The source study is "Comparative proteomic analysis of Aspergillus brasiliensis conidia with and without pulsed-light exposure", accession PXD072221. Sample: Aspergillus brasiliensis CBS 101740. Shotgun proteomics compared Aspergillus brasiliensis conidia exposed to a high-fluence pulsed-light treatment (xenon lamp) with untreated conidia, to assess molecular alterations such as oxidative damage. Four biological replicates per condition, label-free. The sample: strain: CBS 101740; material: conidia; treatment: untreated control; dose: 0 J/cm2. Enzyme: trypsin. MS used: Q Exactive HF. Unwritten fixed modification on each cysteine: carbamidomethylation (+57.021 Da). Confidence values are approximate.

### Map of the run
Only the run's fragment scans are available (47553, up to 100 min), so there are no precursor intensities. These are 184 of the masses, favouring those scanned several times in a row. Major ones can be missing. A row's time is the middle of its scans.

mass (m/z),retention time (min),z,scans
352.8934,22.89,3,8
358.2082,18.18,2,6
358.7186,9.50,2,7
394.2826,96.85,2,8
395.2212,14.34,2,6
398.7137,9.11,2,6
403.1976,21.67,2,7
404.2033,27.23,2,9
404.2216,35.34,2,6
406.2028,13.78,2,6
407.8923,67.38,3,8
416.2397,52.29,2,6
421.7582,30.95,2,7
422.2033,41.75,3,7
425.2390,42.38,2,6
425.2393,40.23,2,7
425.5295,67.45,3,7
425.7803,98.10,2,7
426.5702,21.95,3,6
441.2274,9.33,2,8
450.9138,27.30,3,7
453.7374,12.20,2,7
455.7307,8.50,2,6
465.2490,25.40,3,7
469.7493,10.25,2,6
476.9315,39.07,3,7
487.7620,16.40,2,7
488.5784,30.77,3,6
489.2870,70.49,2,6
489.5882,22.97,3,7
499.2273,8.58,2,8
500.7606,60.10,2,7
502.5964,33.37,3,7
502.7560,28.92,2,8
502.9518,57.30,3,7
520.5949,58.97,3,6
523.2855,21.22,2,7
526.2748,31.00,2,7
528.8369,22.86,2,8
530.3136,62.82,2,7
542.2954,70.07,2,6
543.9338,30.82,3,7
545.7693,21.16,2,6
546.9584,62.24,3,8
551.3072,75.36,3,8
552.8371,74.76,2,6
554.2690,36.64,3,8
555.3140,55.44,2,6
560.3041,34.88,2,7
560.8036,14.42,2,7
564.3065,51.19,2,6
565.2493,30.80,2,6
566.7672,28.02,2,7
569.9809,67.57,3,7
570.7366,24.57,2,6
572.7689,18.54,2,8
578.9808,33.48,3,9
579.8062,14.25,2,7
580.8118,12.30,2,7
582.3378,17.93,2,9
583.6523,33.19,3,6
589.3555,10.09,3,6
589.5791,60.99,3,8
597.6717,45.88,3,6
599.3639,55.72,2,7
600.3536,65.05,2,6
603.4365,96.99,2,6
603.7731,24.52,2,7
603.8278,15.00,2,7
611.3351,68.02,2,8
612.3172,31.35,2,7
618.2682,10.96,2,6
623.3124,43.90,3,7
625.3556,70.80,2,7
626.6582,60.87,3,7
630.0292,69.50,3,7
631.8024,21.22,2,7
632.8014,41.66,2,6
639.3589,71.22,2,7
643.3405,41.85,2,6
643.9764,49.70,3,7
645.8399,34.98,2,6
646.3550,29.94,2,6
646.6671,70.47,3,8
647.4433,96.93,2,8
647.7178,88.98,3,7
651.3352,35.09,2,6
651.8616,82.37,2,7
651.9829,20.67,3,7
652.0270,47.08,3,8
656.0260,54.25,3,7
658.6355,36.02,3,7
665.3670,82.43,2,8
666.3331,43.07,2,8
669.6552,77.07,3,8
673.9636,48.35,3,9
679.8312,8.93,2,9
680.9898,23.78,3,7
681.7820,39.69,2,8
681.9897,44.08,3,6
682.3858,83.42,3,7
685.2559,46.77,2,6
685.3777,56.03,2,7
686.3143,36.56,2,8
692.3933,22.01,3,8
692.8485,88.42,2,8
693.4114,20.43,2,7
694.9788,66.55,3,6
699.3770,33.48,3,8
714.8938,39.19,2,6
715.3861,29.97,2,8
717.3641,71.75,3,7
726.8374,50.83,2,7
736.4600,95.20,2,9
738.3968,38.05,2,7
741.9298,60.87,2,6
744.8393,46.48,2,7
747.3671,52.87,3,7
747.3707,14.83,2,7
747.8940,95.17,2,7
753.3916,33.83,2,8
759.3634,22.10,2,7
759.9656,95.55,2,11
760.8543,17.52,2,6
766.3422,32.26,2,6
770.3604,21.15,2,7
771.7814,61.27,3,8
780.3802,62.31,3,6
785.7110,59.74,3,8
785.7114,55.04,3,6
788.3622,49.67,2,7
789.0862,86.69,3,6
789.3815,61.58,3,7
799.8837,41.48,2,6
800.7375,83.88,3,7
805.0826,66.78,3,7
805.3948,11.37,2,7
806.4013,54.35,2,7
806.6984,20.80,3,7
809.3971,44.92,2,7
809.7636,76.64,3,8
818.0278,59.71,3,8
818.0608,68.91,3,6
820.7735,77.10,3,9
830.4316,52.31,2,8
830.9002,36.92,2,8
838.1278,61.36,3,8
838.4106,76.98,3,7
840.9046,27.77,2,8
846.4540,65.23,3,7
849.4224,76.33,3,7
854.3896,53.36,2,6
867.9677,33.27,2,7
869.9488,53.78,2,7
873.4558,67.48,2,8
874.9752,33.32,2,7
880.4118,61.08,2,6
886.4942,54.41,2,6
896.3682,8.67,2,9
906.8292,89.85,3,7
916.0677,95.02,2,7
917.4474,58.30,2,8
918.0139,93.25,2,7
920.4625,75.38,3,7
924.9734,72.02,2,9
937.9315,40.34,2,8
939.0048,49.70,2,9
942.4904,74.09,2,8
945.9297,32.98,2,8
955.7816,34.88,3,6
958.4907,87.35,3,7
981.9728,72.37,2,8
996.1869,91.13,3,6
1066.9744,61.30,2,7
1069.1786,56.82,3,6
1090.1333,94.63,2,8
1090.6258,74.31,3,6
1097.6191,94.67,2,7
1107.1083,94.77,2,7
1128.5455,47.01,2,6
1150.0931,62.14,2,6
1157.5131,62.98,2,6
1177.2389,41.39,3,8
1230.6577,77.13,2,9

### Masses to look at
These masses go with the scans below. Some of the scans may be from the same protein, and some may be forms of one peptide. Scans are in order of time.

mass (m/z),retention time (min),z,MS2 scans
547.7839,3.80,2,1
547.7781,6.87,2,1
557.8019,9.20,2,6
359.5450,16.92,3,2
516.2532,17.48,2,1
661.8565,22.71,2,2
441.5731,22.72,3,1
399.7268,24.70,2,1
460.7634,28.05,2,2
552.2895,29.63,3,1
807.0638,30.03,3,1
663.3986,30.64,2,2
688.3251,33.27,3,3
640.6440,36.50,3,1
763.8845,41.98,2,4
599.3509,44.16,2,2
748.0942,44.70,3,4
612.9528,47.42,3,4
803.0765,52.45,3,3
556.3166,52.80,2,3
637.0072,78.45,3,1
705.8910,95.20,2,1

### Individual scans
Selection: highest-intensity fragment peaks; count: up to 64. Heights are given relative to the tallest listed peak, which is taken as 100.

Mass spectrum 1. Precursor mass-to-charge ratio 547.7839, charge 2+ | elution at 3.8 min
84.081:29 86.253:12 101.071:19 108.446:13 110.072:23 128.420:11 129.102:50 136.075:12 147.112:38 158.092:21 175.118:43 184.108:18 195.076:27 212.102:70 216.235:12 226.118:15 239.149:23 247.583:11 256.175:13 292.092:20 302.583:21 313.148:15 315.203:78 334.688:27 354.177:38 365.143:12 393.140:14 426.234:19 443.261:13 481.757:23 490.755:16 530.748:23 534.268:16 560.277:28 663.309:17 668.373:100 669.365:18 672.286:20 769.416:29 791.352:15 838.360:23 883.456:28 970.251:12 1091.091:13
Peak labels:
m/z 147.112: y1 +K
m/z 315.203: y3 +PA
m/z 443.261: y4 +Q
m/z 668.373: y6 +PQ
m/z 334.688: y6 2+
m/z 769.416: y7 +T
m/z 883.456: y8 +N
m/z 490.755: y9 2+ +P
m/z 212.102: b2 +NP
m/z 129.102: y1-H2O
m/z 426.234: y4-NH3
m/z 481.757: y9-H2O 2+
m/z 195.076: b2-NH3
m/z 184.108: a2
m/z 226.118: int(PQ)
m/z 313.148: int(PNT)
m/z 354.177: int(PQQ)
m/z 84.081: K-NH3 immonium
m/z 101.071: Q immonium
Match: NPNTPQQPAK - 99%
Protein: Ribosomal eL28/Mak16 domain-containing protein (ASPBRDRAFT_198802, A0A1L9UC31)

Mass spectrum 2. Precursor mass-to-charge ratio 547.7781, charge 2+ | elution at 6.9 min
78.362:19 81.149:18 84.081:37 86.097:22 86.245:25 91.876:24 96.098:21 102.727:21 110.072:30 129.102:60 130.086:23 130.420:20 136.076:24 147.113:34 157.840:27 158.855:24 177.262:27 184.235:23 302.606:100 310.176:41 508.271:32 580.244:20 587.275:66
Peak labels:
m/z 147.113: y1 +K
m/z 310.176: y2 +Y
m/z 508.271: y4 +PT
m/z 587.275: b5
m/z 129.102: y1-H2O
m/z 130.086: y1-NH3
m/z 84.081: K-NH3 immonium
m/z 86.097: L/I immonium
m/z 136.076: Y immonium
Match: IDRSDPTYK - 80%
Protein: LsmAD domain-containing protein (ASPBRDRAFT_526563, A0A1L9UR24), if the peptide is right

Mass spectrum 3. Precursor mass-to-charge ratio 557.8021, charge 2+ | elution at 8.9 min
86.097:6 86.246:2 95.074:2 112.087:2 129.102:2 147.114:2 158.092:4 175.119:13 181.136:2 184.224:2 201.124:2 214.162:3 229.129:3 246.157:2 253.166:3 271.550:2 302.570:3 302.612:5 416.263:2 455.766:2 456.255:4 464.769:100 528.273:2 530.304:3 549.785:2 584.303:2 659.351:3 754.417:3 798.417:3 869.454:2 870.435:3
Peak labels:
m/z 175.119: y1 +R
m/z 246.157: y2 +A
m/z 416.263: y4 +AV
m/z 530.304: y5 +N
m/z 659.351: y6 +E
m/z 464.769: y8 2+ +IR
m/z 456.255: b4
m/z 869.454: b8
m/z 158.092: y1-NH3
m/z 229.129: y2-NH3
m/z 798.417: y7-NH3
m/z 455.766: y8-H2O 2+
m/z 86.097: L/I immonium
m/z 112.087: R-NH3 immonium
Match: ADIRENAVAR - 99%
Protein: Ribosomal eL28/Mak16 domain-containing protein (ASPBRDRAFT_198802, A0A1L9UC31)

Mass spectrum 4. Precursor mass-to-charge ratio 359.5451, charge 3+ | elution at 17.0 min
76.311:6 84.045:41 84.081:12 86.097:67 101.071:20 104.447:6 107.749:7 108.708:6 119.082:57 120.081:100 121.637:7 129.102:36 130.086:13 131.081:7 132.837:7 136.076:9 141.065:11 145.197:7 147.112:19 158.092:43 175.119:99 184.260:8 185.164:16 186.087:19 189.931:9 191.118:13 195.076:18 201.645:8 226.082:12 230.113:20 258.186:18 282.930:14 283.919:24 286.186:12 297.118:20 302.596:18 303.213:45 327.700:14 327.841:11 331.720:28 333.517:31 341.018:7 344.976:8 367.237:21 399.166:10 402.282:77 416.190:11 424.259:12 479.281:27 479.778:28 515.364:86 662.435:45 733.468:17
Peak labels:
m/z 175.119: y1 +R
m/z 303.213: y2 +K
m/z 402.282: y3 +V
m/z 201.645: y3 2+
m/z 515.364: y4 +L
m/z 258.186: y4 2+
m/z 662.435: y5 +F
m/z 331.720: y5 2+
m/z 733.468: y6 +A
m/z 367.237: y6 2+
m/z 424.259: y7 2+ +N
m/z 230.113: b2 +TQ
m/z 158.092: y1-NH3
m/z 286.186: y2-NH3
m/z 479.778: y8-NH3 2+
m/z 186.087: int(NA)
m/z 84.045: Q-NH3 immonium
m/z 84.081: K-NH3 immonium
m/z 86.097: L/I immonium
m/z 101.071: Q immonium
m/z 120.081: F immonium
Match: TQNAFLVKR - 99%
Protein: Ribosomal eL28/Mak16 domain-containing protein (ASPBRDRAFT_198802, A0A1L9UC31)

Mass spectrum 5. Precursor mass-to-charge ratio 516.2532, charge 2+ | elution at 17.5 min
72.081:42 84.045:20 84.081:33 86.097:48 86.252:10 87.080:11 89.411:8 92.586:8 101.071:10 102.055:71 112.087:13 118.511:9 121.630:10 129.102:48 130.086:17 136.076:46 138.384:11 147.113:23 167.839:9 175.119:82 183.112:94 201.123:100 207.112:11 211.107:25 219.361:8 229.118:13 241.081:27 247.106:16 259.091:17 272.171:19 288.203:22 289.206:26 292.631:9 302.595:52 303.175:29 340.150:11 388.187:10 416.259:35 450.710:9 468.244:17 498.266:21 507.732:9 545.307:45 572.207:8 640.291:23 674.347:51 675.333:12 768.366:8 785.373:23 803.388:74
Peak labels:
m/z 175.119: y1 +R
m/z 303.175: y2 +Q
m/z 416.259: y3 +L
m/z 545.307: y4 +E
m/z 674.347: y5 +E
m/z 803.388: y6 +E
m/z 229.118: b2 +EV
m/z 785.373: y6-H2O
m/z 211.107: b2-H2O
m/z 340.150: b3-H2O
m/z 102.055: a1
m/z 201.123: a2
m/z 241.081: int(EE-H2O)
m/z 259.091: int(EE)
m/z 72.081: V immonium
m/z 84.045: E-H2O immonium
m/z 86.097: L/I immonium
m/z 101.071: Q immonium
m/z 112.087: R-NH3 immonium
Match: EVEEELQR - 99%
Protein: AMP-activated protein kinase glycogen-binding domain-containing protein (ASPBRDRAFT_583032, A0A1L9UJW4)

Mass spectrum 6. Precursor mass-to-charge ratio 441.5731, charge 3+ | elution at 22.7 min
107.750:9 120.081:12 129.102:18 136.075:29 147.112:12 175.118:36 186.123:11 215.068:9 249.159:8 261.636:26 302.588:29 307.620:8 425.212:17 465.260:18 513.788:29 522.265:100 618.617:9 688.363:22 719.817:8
Peak labels:
m/z 175.118: y1 +R
m/z 425.212: y3 +YS
m/z 522.265: y4 +P
m/z 261.636: y4 2+
m/z 186.123: b2 +GK
m/z 688.363: b8
m/z 136.075: Y immonium
Match: GKGISSSALPYSR - 90%
Protein: Small ribosomal subunit protein uS15 N-terminal domain-containing protein (ASPBRDRAFT_195114, A0A1L9UL05)

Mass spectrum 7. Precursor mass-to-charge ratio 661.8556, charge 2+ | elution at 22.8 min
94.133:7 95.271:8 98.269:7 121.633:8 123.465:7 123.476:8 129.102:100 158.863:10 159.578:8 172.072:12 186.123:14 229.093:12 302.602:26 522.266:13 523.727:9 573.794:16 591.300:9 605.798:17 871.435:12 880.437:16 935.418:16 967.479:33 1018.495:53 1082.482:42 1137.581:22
Peak labels:
m/z 522.266: y4
m/z 880.437: y8
m/z 967.479: y9 +S
m/z 1137.581: y11 +GI
m/z 186.123: b2 +GK
Match: GKGISSSALPYSR - 90%
Protein: Small ribosomal subunit protein uS15 N-terminal domain-containing protein (ASPBRDRAFT_195114, A0A1L9UL05)

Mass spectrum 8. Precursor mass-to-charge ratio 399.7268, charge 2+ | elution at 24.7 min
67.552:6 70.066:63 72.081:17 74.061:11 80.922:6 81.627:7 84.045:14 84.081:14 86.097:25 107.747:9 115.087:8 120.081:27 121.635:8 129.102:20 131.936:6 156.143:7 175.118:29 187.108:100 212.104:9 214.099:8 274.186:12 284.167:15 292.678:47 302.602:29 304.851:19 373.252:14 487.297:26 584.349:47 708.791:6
Peak labels:
m/z 175.118: y1 +R
m/z 274.186: y2 +V
m/z 373.252: y3 +V
m/z 487.297: y4 +N
m/z 584.349: y5 +P
m/z 292.678: y5 2+
m/z 284.167: y5-NH3 2+
m/z 187.108: a2
m/z 212.104: int(PN)
m/z 70.066: P immonium
m/z 72.081: V immonium
Match: DVPNVVR - 99%
Protein: AMP-activated protein kinase glycogen-binding domain-containing protein (ASPBRDRAFT_583032, A0A1L9UJW4)

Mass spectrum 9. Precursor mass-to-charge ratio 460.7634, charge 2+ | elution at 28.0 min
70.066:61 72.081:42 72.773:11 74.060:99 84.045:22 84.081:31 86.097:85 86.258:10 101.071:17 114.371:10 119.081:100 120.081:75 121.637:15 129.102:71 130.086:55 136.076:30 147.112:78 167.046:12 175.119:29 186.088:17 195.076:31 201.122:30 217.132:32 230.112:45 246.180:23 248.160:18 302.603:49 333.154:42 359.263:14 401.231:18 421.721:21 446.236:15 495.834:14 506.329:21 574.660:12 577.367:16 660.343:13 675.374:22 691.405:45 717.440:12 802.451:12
Relative to scan 4, this peptide measures about 156.10 Da lighter. Recurring here: that scan's b2. Shifted by that mass: scan 4's y2 to 147.112 (y1 here), y3 to 246.180 (y2 here), y4 to 359.263 (y3 here), y5 to 506.329 (y4 here), y6 to 577.367 (y5 here).
Peak labels:
m/z 147.112: y1 +K
m/z 246.180: y2 +V
m/z 359.263: y3 +L
m/z 506.329: y4 +F
m/z 577.367: y5 +A
m/z 691.405: y6 +N
m/z 230.112: b2 +TQ
m/z 129.102: y1-H2O
m/z 130.086: y1-NH3
m/z 74.060: a1
m/z 186.088: int(NA)
m/z 333.154: int(NAF)
m/z 446.236: int(NAFL)
m/z 72.081: V immonium
m/z 84.045: Q-NH3 immonium
m/z 84.081: K-NH3 immonium
m/z 86.097: L/I immonium
m/z 101.071: Q immonium
m/z 120.081: F immonium
Match: TQNAFLVK - 99%
Protein: Ribosomal eL28/Mak16 domain-containing protein (ASPBRDRAFT_198802, A0A1L9UC31)

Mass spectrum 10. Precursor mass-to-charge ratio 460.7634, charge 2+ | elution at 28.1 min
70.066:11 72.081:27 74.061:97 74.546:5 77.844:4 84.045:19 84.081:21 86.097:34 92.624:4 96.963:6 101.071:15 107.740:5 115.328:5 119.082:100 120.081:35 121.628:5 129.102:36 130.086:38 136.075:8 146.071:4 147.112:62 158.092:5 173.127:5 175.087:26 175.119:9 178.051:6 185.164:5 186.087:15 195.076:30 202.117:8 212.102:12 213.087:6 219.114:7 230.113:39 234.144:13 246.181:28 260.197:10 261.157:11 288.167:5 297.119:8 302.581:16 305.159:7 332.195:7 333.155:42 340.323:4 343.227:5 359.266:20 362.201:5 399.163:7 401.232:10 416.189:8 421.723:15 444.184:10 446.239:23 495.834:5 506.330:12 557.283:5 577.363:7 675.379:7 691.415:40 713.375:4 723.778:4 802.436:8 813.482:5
The same precursor as scan 9 and at about the same time. Recurring here: scan 9's b2, y1, y2, y3, y4, y5 and y6.
Peak labels:
m/z 147.112: y1 +K
m/z 246.181: y2 +V
m/z 359.266: y3 +L
m/z 506.330: y4 +F
m/z 577.363: y5 +A
m/z 691.415: y6 +N
m/z 230.113: b2 +TQ
m/z 129.102: y1-H2O
m/z 130.086: y1-NH3
m/z 802.436: y7-NH3
m/z 212.102: b2-H2O
m/z 213.087: b2-NH3
m/z 74.061: a1
m/z 202.117: a2
m/z 158.092: int(NA-CO)
m/z 186.087: int(NA)
m/z 219.114: int(AF)
m/z 261.157: int(FL)
m/z 332.195: int(AFL)
m/z 333.155: int(NAF)
m/z 446.239: int(NAFL)
m/z 72.081: V immonium
m/z 84.045: Q-NH3 immonium
m/z 84.081: K-NH3 immonium
m/z 86.097: L/I immonium
m/z 101.071: Q immonium
m/z 120.081: F immonium
Match: TQNAFLVK - 99%
Protein: Ribosomal eL28/Mak16 domain-containing protein (ASPBRDRAFT_198802, A0A1L9UC31)

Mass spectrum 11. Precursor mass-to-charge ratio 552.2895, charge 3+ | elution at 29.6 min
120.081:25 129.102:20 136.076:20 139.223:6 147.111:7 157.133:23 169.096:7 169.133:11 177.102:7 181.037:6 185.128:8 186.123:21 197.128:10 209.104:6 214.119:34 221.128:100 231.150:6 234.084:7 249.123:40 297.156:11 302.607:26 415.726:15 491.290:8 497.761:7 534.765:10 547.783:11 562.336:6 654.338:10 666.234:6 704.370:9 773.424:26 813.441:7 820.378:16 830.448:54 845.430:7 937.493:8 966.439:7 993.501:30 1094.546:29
Peak labels:
m/z 147.111: y1 +K
m/z 491.290: y4 +STR
m/z 562.336: y5 +A
m/z 773.424: y7 +PN
m/z 830.448: y8 +G
m/z 415.726: y8 2+
m/z 993.501: y9 +Y
m/z 1094.546: y10 +T
m/z 547.783: y10 2+
m/z 654.338: y12 2+ +NV
m/z 249.123: b2 +TF
m/z 129.102: y1-H2O
m/z 221.128: a2
m/z 186.123: int(VN-CO)
m/z 214.119: int(VN)
m/z 120.081: F immonium
m/z 136.076: Y immonium
Match: TFVNVTYGPNASTRK - 99%
Protein: Ribosomal eL28/Mak16 domain-containing protein (ASPBRDRAFT_198802, A0A1L9UC31)

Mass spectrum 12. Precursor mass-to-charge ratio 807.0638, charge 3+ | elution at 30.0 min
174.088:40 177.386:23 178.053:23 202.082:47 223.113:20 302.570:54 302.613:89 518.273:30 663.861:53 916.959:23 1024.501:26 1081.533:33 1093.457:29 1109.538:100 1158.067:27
Peak labels:
m/z 518.273: y4
m/z 663.861: y11 2+
m/z 1109.538: y20 2+
m/z 202.082: b2 +NS
m/z 1093.457: b11
m/z 174.088: a2
Match: NSGGGSQFSRDPLNLENKHSFK - 60%
Protein: Ribosomal eL28/Mak16 domain-containing protein (ASPBRDRAFT_198802, A0A1L9UC31), if the peptide is right

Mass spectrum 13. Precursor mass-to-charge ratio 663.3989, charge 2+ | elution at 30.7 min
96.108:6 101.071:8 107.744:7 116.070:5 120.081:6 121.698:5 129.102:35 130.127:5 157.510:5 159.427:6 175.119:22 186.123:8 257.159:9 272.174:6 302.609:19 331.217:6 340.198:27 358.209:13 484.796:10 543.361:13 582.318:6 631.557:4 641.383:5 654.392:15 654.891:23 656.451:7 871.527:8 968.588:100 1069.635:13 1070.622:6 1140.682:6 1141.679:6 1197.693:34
Peak labels:
m/z 175.119: y1 +R
m/z 543.361: y5
m/z 656.451: y6 +I
m/z 871.527: y8 +SQ
m/z 968.588: y9 +P
m/z 484.796: y9 2+
m/z 1069.635: y10 +T
m/z 1140.682: y11 +A
m/z 1197.693: y12 +G
m/z 186.123: b2 +KG
m/z 257.159: b3 +A
m/z 358.209: b4 +T
m/z 340.198: b4-H2O
m/z 654.392: parent-H2O 2+
m/z 654.891: parent-NH3 2+
m/z 101.071: Q immonium
m/z 1141.679: y11 13C
Match: KGATPSQIGVVLR - 99%
Protein: Small ribosomal subunit protein uS15 N-terminal domain-containing protein (ASPBRDRAFT_195114, A0A1L9UL05)

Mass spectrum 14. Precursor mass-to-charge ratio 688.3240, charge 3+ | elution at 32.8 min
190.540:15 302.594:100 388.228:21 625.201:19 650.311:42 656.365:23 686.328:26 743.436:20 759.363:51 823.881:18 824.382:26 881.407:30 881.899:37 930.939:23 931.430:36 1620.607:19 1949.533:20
Peak labels:
m/z 388.228: y4
m/z 650.311: y12 2+
m/z 759.363: y14 2+ +FA
m/z 823.881: y15 2+ +E
m/z 881.407: y16 2+ +D
m/z 930.939: y17 2+ +V
m/z 824.382: y15 2+ 13C
Match: TTVDEFAPTRCPNADAAAR - 90%
Protein: Chorismate synthase (ASPBRDRAFT_44967, A0A1L9UGC2)

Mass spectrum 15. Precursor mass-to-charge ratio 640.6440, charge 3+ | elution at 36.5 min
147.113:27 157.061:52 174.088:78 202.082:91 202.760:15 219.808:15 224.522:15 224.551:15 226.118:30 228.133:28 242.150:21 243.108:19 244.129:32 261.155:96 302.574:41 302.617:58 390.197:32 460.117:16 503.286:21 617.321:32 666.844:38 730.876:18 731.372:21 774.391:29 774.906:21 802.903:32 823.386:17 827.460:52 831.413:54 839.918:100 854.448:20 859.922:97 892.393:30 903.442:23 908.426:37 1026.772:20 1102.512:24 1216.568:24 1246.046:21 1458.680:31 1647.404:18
Peak labels:
m/z 147.113: y1 +K
m/z 261.155: y2 +N
m/z 390.197: y3 +E
m/z 503.286: y4 +L
m/z 617.321: y5 +N
m/z 827.460: y7 +PL
m/z 666.844: y11 2+
m/z 730.876: y12 2+ +Q
m/z 774.391: y13 2+ +S
m/z 802.903: y14 2+ +G
m/z 831.413: y15 2+ +G
m/z 859.922: y16 2+ +G
m/z 903.442: y17 2+ +S
m/z 202.082: b2 +NS
m/z 244.129: y2-NH3
m/z 174.088: a2
m/z 228.133: int(LN)
m/z 731.372: y12 2+ 13C
Match: NSGGGSQFSRDPLNLENK - 99%
Protein: Ribosomal eL28/Mak16 domain-containing protein (ASPBRDRAFT_198802, A0A1L9UC31)

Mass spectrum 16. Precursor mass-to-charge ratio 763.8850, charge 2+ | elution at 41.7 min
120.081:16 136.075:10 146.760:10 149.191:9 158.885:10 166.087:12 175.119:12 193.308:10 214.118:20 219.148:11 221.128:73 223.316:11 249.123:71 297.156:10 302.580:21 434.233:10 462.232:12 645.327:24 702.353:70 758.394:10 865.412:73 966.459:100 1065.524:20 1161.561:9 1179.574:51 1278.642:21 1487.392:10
Against scan 11, the neutral mass is about 128.09 Da lighter. Shared peaks include that scan's b2. Shifted by that mass: scan 11's y7 to 645.327 (y6 here), y8 to 702.353 (y7 here), y9 to 865.412 (y8 here), y10 to 966.459 (y9 here).
Peak labels:
m/z 175.119: y1 +R
m/z 434.233: y4 +AST
m/z 645.327: y6 +PN
m/z 702.353: y7 +G
m/z 865.412: y8 +Y
m/z 966.459: y9 +T
m/z 1065.524: y10 +V
m/z 1179.574: y11 +N
m/z 1278.642: y12 +V
m/z 249.123: b2 +TF
m/z 462.232: b4 +VN
m/z 1161.561: y11-H2O
m/z 221.128: a2
m/z 214.118: int(VN)
m/z 120.081: F immonium
m/z 136.075: Y immonium
Match: TFVNVTYGPNASTR - 99%
Protein: Ribosomal eL28/Mak16 domain-containing protein (ASPBRDRAFT_198802, A0A1L9UC31)

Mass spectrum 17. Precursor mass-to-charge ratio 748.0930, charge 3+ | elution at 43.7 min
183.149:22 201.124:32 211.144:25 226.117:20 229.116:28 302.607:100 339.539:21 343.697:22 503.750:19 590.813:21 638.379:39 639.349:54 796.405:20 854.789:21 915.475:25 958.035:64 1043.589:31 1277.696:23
Peak labels:
m/z 915.475: y7
m/z 1043.589: y8 +K
m/z 590.813: y9 2+ +H
m/z 1277.696: y10 +P
m/z 639.349: y10 2+
m/z 958.035: y16 2+
m/z 229.116: b2 +DL
m/z 201.124: a2
m/z 183.149: int(PI-CO)
m/z 211.144: int(PI)
m/z 638.379: int(PILAKD)
Match: DLVPILAKDPHKQEEIIQR - 90%
Protein: LsmAD domain-containing protein (ASPBRDRAFT_526563, A0A1L9UR24)

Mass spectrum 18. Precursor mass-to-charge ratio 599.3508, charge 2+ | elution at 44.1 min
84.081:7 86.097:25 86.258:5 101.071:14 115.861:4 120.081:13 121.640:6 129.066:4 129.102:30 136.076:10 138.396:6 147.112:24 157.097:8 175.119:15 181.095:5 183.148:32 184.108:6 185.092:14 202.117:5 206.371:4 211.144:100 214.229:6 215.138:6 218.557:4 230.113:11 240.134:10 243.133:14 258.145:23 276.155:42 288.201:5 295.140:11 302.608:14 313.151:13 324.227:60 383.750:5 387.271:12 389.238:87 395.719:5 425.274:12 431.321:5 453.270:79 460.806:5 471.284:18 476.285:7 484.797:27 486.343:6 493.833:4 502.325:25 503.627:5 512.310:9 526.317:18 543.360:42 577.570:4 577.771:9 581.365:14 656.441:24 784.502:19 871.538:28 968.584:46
Compared with scan 13, the neutral mass is about 128.10 Da lighter. Recurring here: scan 13's y1, y5, y6, y8, y9 and y9 2+. Shifted by that mass: scan 13's b3 to 129.066 (b2 here), b4 to 230.113 (b3 here).
Peak labels:
m/z 175.119: y1 +R
m/z 288.201: y2 +L
m/z 387.271: y3 +V
m/z 486.343: y4 +V
m/z 543.360: y5 +G
m/z 656.441: y6 +I
m/z 784.502: y7 +Q
m/z 871.538: y8 +S
m/z 968.584: y9 +P
m/z 484.797: y9 2+
m/z 129.066: b2 +GA
m/z 230.113: b3 +T
m/z 476.285: y9-NH3 2+
m/z 526.317: y10-H2O 2+
m/z 101.071: a2
m/z 202.117: a3
m/z 295.140: int(PSQ-H2O)
m/z 313.151: int(PSQ)
m/z 86.097: L/I immonium
Match: GATPSQIGVVLR - 99%
Protein: Small ribosomal subunit protein uS15 N-terminal domain-containing protein (ASPBRDRAFT_195114, A0A1L9UL05)

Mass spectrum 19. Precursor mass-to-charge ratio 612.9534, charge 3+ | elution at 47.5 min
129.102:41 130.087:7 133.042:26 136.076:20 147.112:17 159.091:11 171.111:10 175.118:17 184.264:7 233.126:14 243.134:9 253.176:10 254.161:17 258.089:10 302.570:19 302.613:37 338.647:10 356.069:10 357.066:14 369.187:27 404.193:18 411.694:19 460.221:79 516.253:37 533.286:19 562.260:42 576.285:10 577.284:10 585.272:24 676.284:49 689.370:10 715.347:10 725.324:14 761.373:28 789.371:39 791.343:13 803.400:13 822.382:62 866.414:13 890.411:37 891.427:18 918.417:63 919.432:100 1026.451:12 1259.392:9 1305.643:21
Peak labels: no assignments
Match: unassigned

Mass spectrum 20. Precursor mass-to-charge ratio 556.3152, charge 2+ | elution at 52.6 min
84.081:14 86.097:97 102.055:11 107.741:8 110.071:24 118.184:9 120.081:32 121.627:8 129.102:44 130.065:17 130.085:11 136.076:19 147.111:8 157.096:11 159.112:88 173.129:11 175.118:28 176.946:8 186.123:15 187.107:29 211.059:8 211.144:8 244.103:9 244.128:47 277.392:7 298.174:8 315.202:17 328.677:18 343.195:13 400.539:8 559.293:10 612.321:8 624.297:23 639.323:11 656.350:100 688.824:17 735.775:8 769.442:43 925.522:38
Peak labels:
m/z 175.118: y1 +R
m/z 559.293: y4 +PTW
m/z 656.350: y5 +P
m/z 328.677: y5 2+
m/z 769.442: y6 +L
m/z 925.522: y8 +GV
m/z 187.107: b2 +SV
m/z 244.128: b3 +G
m/z 343.195: b4 +V
m/z 639.323: y5-NH3
m/z 159.112: a2
m/z 315.202: a4
m/z 129.102: int(VG-CO)
m/z 157.096: int(VG)
m/z 211.144: int(LP)
m/z 86.097: L/I immonium
Match: SVGVLPPTWR - 99%
Protein: Small ribosomal subunit protein uS15 N-terminal domain-containing protein (ASPBRDRAFT_195114, A0A1L9UL05)

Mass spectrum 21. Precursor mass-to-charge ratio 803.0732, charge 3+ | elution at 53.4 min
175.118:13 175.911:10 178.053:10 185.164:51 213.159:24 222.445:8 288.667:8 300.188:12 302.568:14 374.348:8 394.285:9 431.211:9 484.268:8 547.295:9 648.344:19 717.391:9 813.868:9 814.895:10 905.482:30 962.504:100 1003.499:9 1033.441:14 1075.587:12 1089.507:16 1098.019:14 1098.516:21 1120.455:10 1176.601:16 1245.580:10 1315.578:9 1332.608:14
Peak labels:
m/z 175.118: y1 +R
m/z 547.295: y4 +CVI
m/z 648.344: y5 +T
m/z 905.482: y8 +GTV
m/z 962.504: y9 +G
m/z 1075.587: y10 +I
m/z 1098.019: y19 2+
m/z 213.159: b2 +VI
m/z 1245.580: b10
m/z 1332.608: b11 +S
m/z 1089.507: y19-NH3 2+
m/z 1315.578: b11-NH3
m/z 185.164: a2
m/z 1098.516: y19 2+ 13C
Match: VIEQFRDNQDSIGGTVTCVIR - 90%
Protein: Chorismate synthase (ASPBRDRAFT_44967, A0A1L9UGC2)

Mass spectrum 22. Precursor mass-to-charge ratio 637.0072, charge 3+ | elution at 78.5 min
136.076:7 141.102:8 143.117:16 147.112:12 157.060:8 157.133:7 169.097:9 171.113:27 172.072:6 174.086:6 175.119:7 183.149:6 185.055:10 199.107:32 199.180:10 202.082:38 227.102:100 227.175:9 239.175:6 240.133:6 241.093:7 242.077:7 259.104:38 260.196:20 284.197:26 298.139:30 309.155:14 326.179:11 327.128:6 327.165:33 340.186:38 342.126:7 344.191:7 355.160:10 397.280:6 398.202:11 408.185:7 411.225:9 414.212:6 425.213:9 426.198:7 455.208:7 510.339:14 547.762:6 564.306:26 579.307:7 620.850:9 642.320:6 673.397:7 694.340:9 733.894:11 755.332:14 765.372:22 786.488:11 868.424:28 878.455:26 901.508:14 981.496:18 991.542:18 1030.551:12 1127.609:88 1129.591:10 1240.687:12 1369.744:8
Peak labels:
m/z 147.112: y1 +K
m/z 260.196: y2 +I
m/z 510.339: y4 +HL
m/z 673.397: y5 +Y
m/z 786.488: y6 +L
m/z 901.508: y7 +D
m/z 1030.551: y8 +E
m/z 1127.609: y9 +P
m/z 564.306: y9 2+
m/z 1240.687: y10 +L
m/z 620.850: y10 2+
m/z 1369.744: y11 +E
m/z 733.894: y12 2+ +P
m/z 202.082: b2 +SN
m/z 259.104: b3 +G
m/z 185.055: b2-NH3
m/z 241.093: b3-H2O
m/z 242.077: b3-NH3
m/z 355.160: b4-NH3
m/z 425.213: b5-H2O
m/z 426.198: b5-NH3
m/z 765.372: b8-NH3
m/z 174.086: a2
m/z 298.139: int(APE)
m/z 340.186: int(PEL)
m/z 342.126: int(PED)
m/z 411.225: int(LAPE)
m/z 414.212: int(LYH)
m/z 755.332: int(PEDLYH)
m/z 136.076: Y immonium
Match: SNGLAPELPEDLYHLIK - 99%
Protein: Small ribosomal subunit protein uS15 N-terminal domain-containing protein (ASPBRDRAFT_195114, A0A1L9UL05)
Likely co-fragmented peptide: VAILIADGFDLK (2+, m/z 637.87): b2 171.113, b3 284.197, b4 397.280, y6 694.340, y8 878.455, y9 991.542

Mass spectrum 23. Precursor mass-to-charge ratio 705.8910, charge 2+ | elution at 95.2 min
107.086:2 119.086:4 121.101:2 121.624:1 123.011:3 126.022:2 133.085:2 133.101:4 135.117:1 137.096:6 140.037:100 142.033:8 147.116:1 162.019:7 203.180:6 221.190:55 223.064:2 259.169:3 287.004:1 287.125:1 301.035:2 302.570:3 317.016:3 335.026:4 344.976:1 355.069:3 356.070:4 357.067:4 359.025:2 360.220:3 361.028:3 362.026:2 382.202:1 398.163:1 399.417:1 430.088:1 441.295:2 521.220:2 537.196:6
Peak labels:
m/z 360.220: y4
Match: SVWGPKGPELAAAK - 55%
Protein: Diphthine--ammonia ligase (ASPBRDRAFT_55764, A0A1L9UHH9), if the peptide is right

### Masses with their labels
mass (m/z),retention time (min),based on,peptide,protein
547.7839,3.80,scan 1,NPNTPQQPAK,Ribosomal eL28/Mak16 domain-containing protein (A0A1L9UC31)
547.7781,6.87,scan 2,IDRSDPTYK (uncertain),"LsmAD domain-containing protein (A0A1L9UR24), if the peptide is right"
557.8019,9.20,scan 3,ADIRENAVAR,Ribosomal eL28/Mak16 domain-containing protein (A0A1L9UC31)
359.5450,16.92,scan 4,TQNAFLVKR,Ribosomal eL28/Mak16 domain-containing protein (A0A1L9UC31)
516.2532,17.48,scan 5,EVEEELQR,AMP-activated protein kinase glycogen-binding domain-containing protein (A0A1L9UJW4)
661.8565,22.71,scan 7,GKGISSSALPYSR,Small ribosomal subunit protein uS15 N-terminal domain-containing protein (A0A1L9UL05)
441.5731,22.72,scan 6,GKGISSSALPYSR,Small ribosomal subunit protein uS15 N-terminal domain-containing protein (A0A1L9UL05)
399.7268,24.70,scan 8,DVPNVVR,AMP-activated protein kinase glycogen-binding domain-containing protein (A0A1L9UJW4)
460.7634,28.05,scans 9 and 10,TQNAFLVK,Ribosomal eL28/Mak16 domain-containing protein (A0A1L9UC31)
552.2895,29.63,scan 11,TFVNVTYGPNASTRK,Ribosomal eL28/Mak16 domain-containing protein (A0A1L9UC31)
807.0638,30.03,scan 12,NSGGGSQFSRDPLNLENKHSFK (uncertain),"Ribosomal eL28/Mak16 domain-containing protein (A0A1L9UC31), if the peptide is right"
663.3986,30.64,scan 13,KGATPSQIGVVLR,Small ribosomal subunit protein uS15 N-terminal domain-containing protein (A0A1L9UL05)
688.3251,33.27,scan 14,TTVDEFAPTRCPNADAAAR,Chorismate synthase (A0A1L9UGC2)
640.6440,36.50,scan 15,NSGGGSQFSRDPLNLENK,Ribosomal eL28/Mak16 domain-containing protein (A0A1L9UC31)
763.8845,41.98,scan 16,TFVNVTYGPNASTR,Ribosomal eL28/Mak16 domain-containing protein (A0A1L9UC31)
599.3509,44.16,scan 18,GATPSQIGVVLR,Small ribosomal subunit protein uS15 N-terminal domain-containing protein (A0A1L9UL05)
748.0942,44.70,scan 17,DLVPILAKDPHKQEEIIQR,LsmAD domain-containing protein (A0A1L9UR24)
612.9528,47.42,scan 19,not assigned,-
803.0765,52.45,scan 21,VIEQFRDNQDSIGGTVTCVIR,Chorismate synthase (A0A1L9UGC2)
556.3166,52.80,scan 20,SVGVLPPTWR,Small ribosomal subunit protein uS15 N-terminal domain-containing protein (A0A1L9UL05)
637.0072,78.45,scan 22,SNGLAPELPEDLYHLIK,Small ribosomal subunit protein uS15 N-terminal domain-containing protein (A0A1L9UL05)
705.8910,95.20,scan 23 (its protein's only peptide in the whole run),SVWGPKGPELAAAK (uncertain),"Diphthine--ammonia ligase (A0A1L9UHH9), if the peptide is right (rests on one peptide)"

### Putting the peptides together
- Scans 1, 3, 4, 9, 10, 11, 15 and 16: 7 peptides of Ribosomal eL28/Mak16 domain-containing protein (ASPBRDRAFT_198802, A0A1L9UC31). These scans cover residues 16-42, 72-96 and 112-121 of its 153 residues. Scan 12 may belong here too.
- Scans 5 and 8: 2 peptides of AMP-activated protein kinase glycogen-binding domain-containing protein (ASPBRDRAFT_583032, A0A1L9UJW4). These scans cover residues 302-308 and 448-455 of its 667 residues.
- Scans 6, 7, 13, 18, 20 and 22: 5 peptides of Small ribosomal subunit protein uS15 N-terminal domain-containing protein (ASPBRDRAFT_195114, A0A1L9UL05). These scans cover residues 8-20, 43-55, 77-93 and 131-140 of its 151 residues.
- Scans 14 and 21: 2 peptides of Chorismate synthase (ASPBRDRAFT_44967, A0A1L9UGC2). These scans cover residues 191-209 and 213-233 of its 414 residues.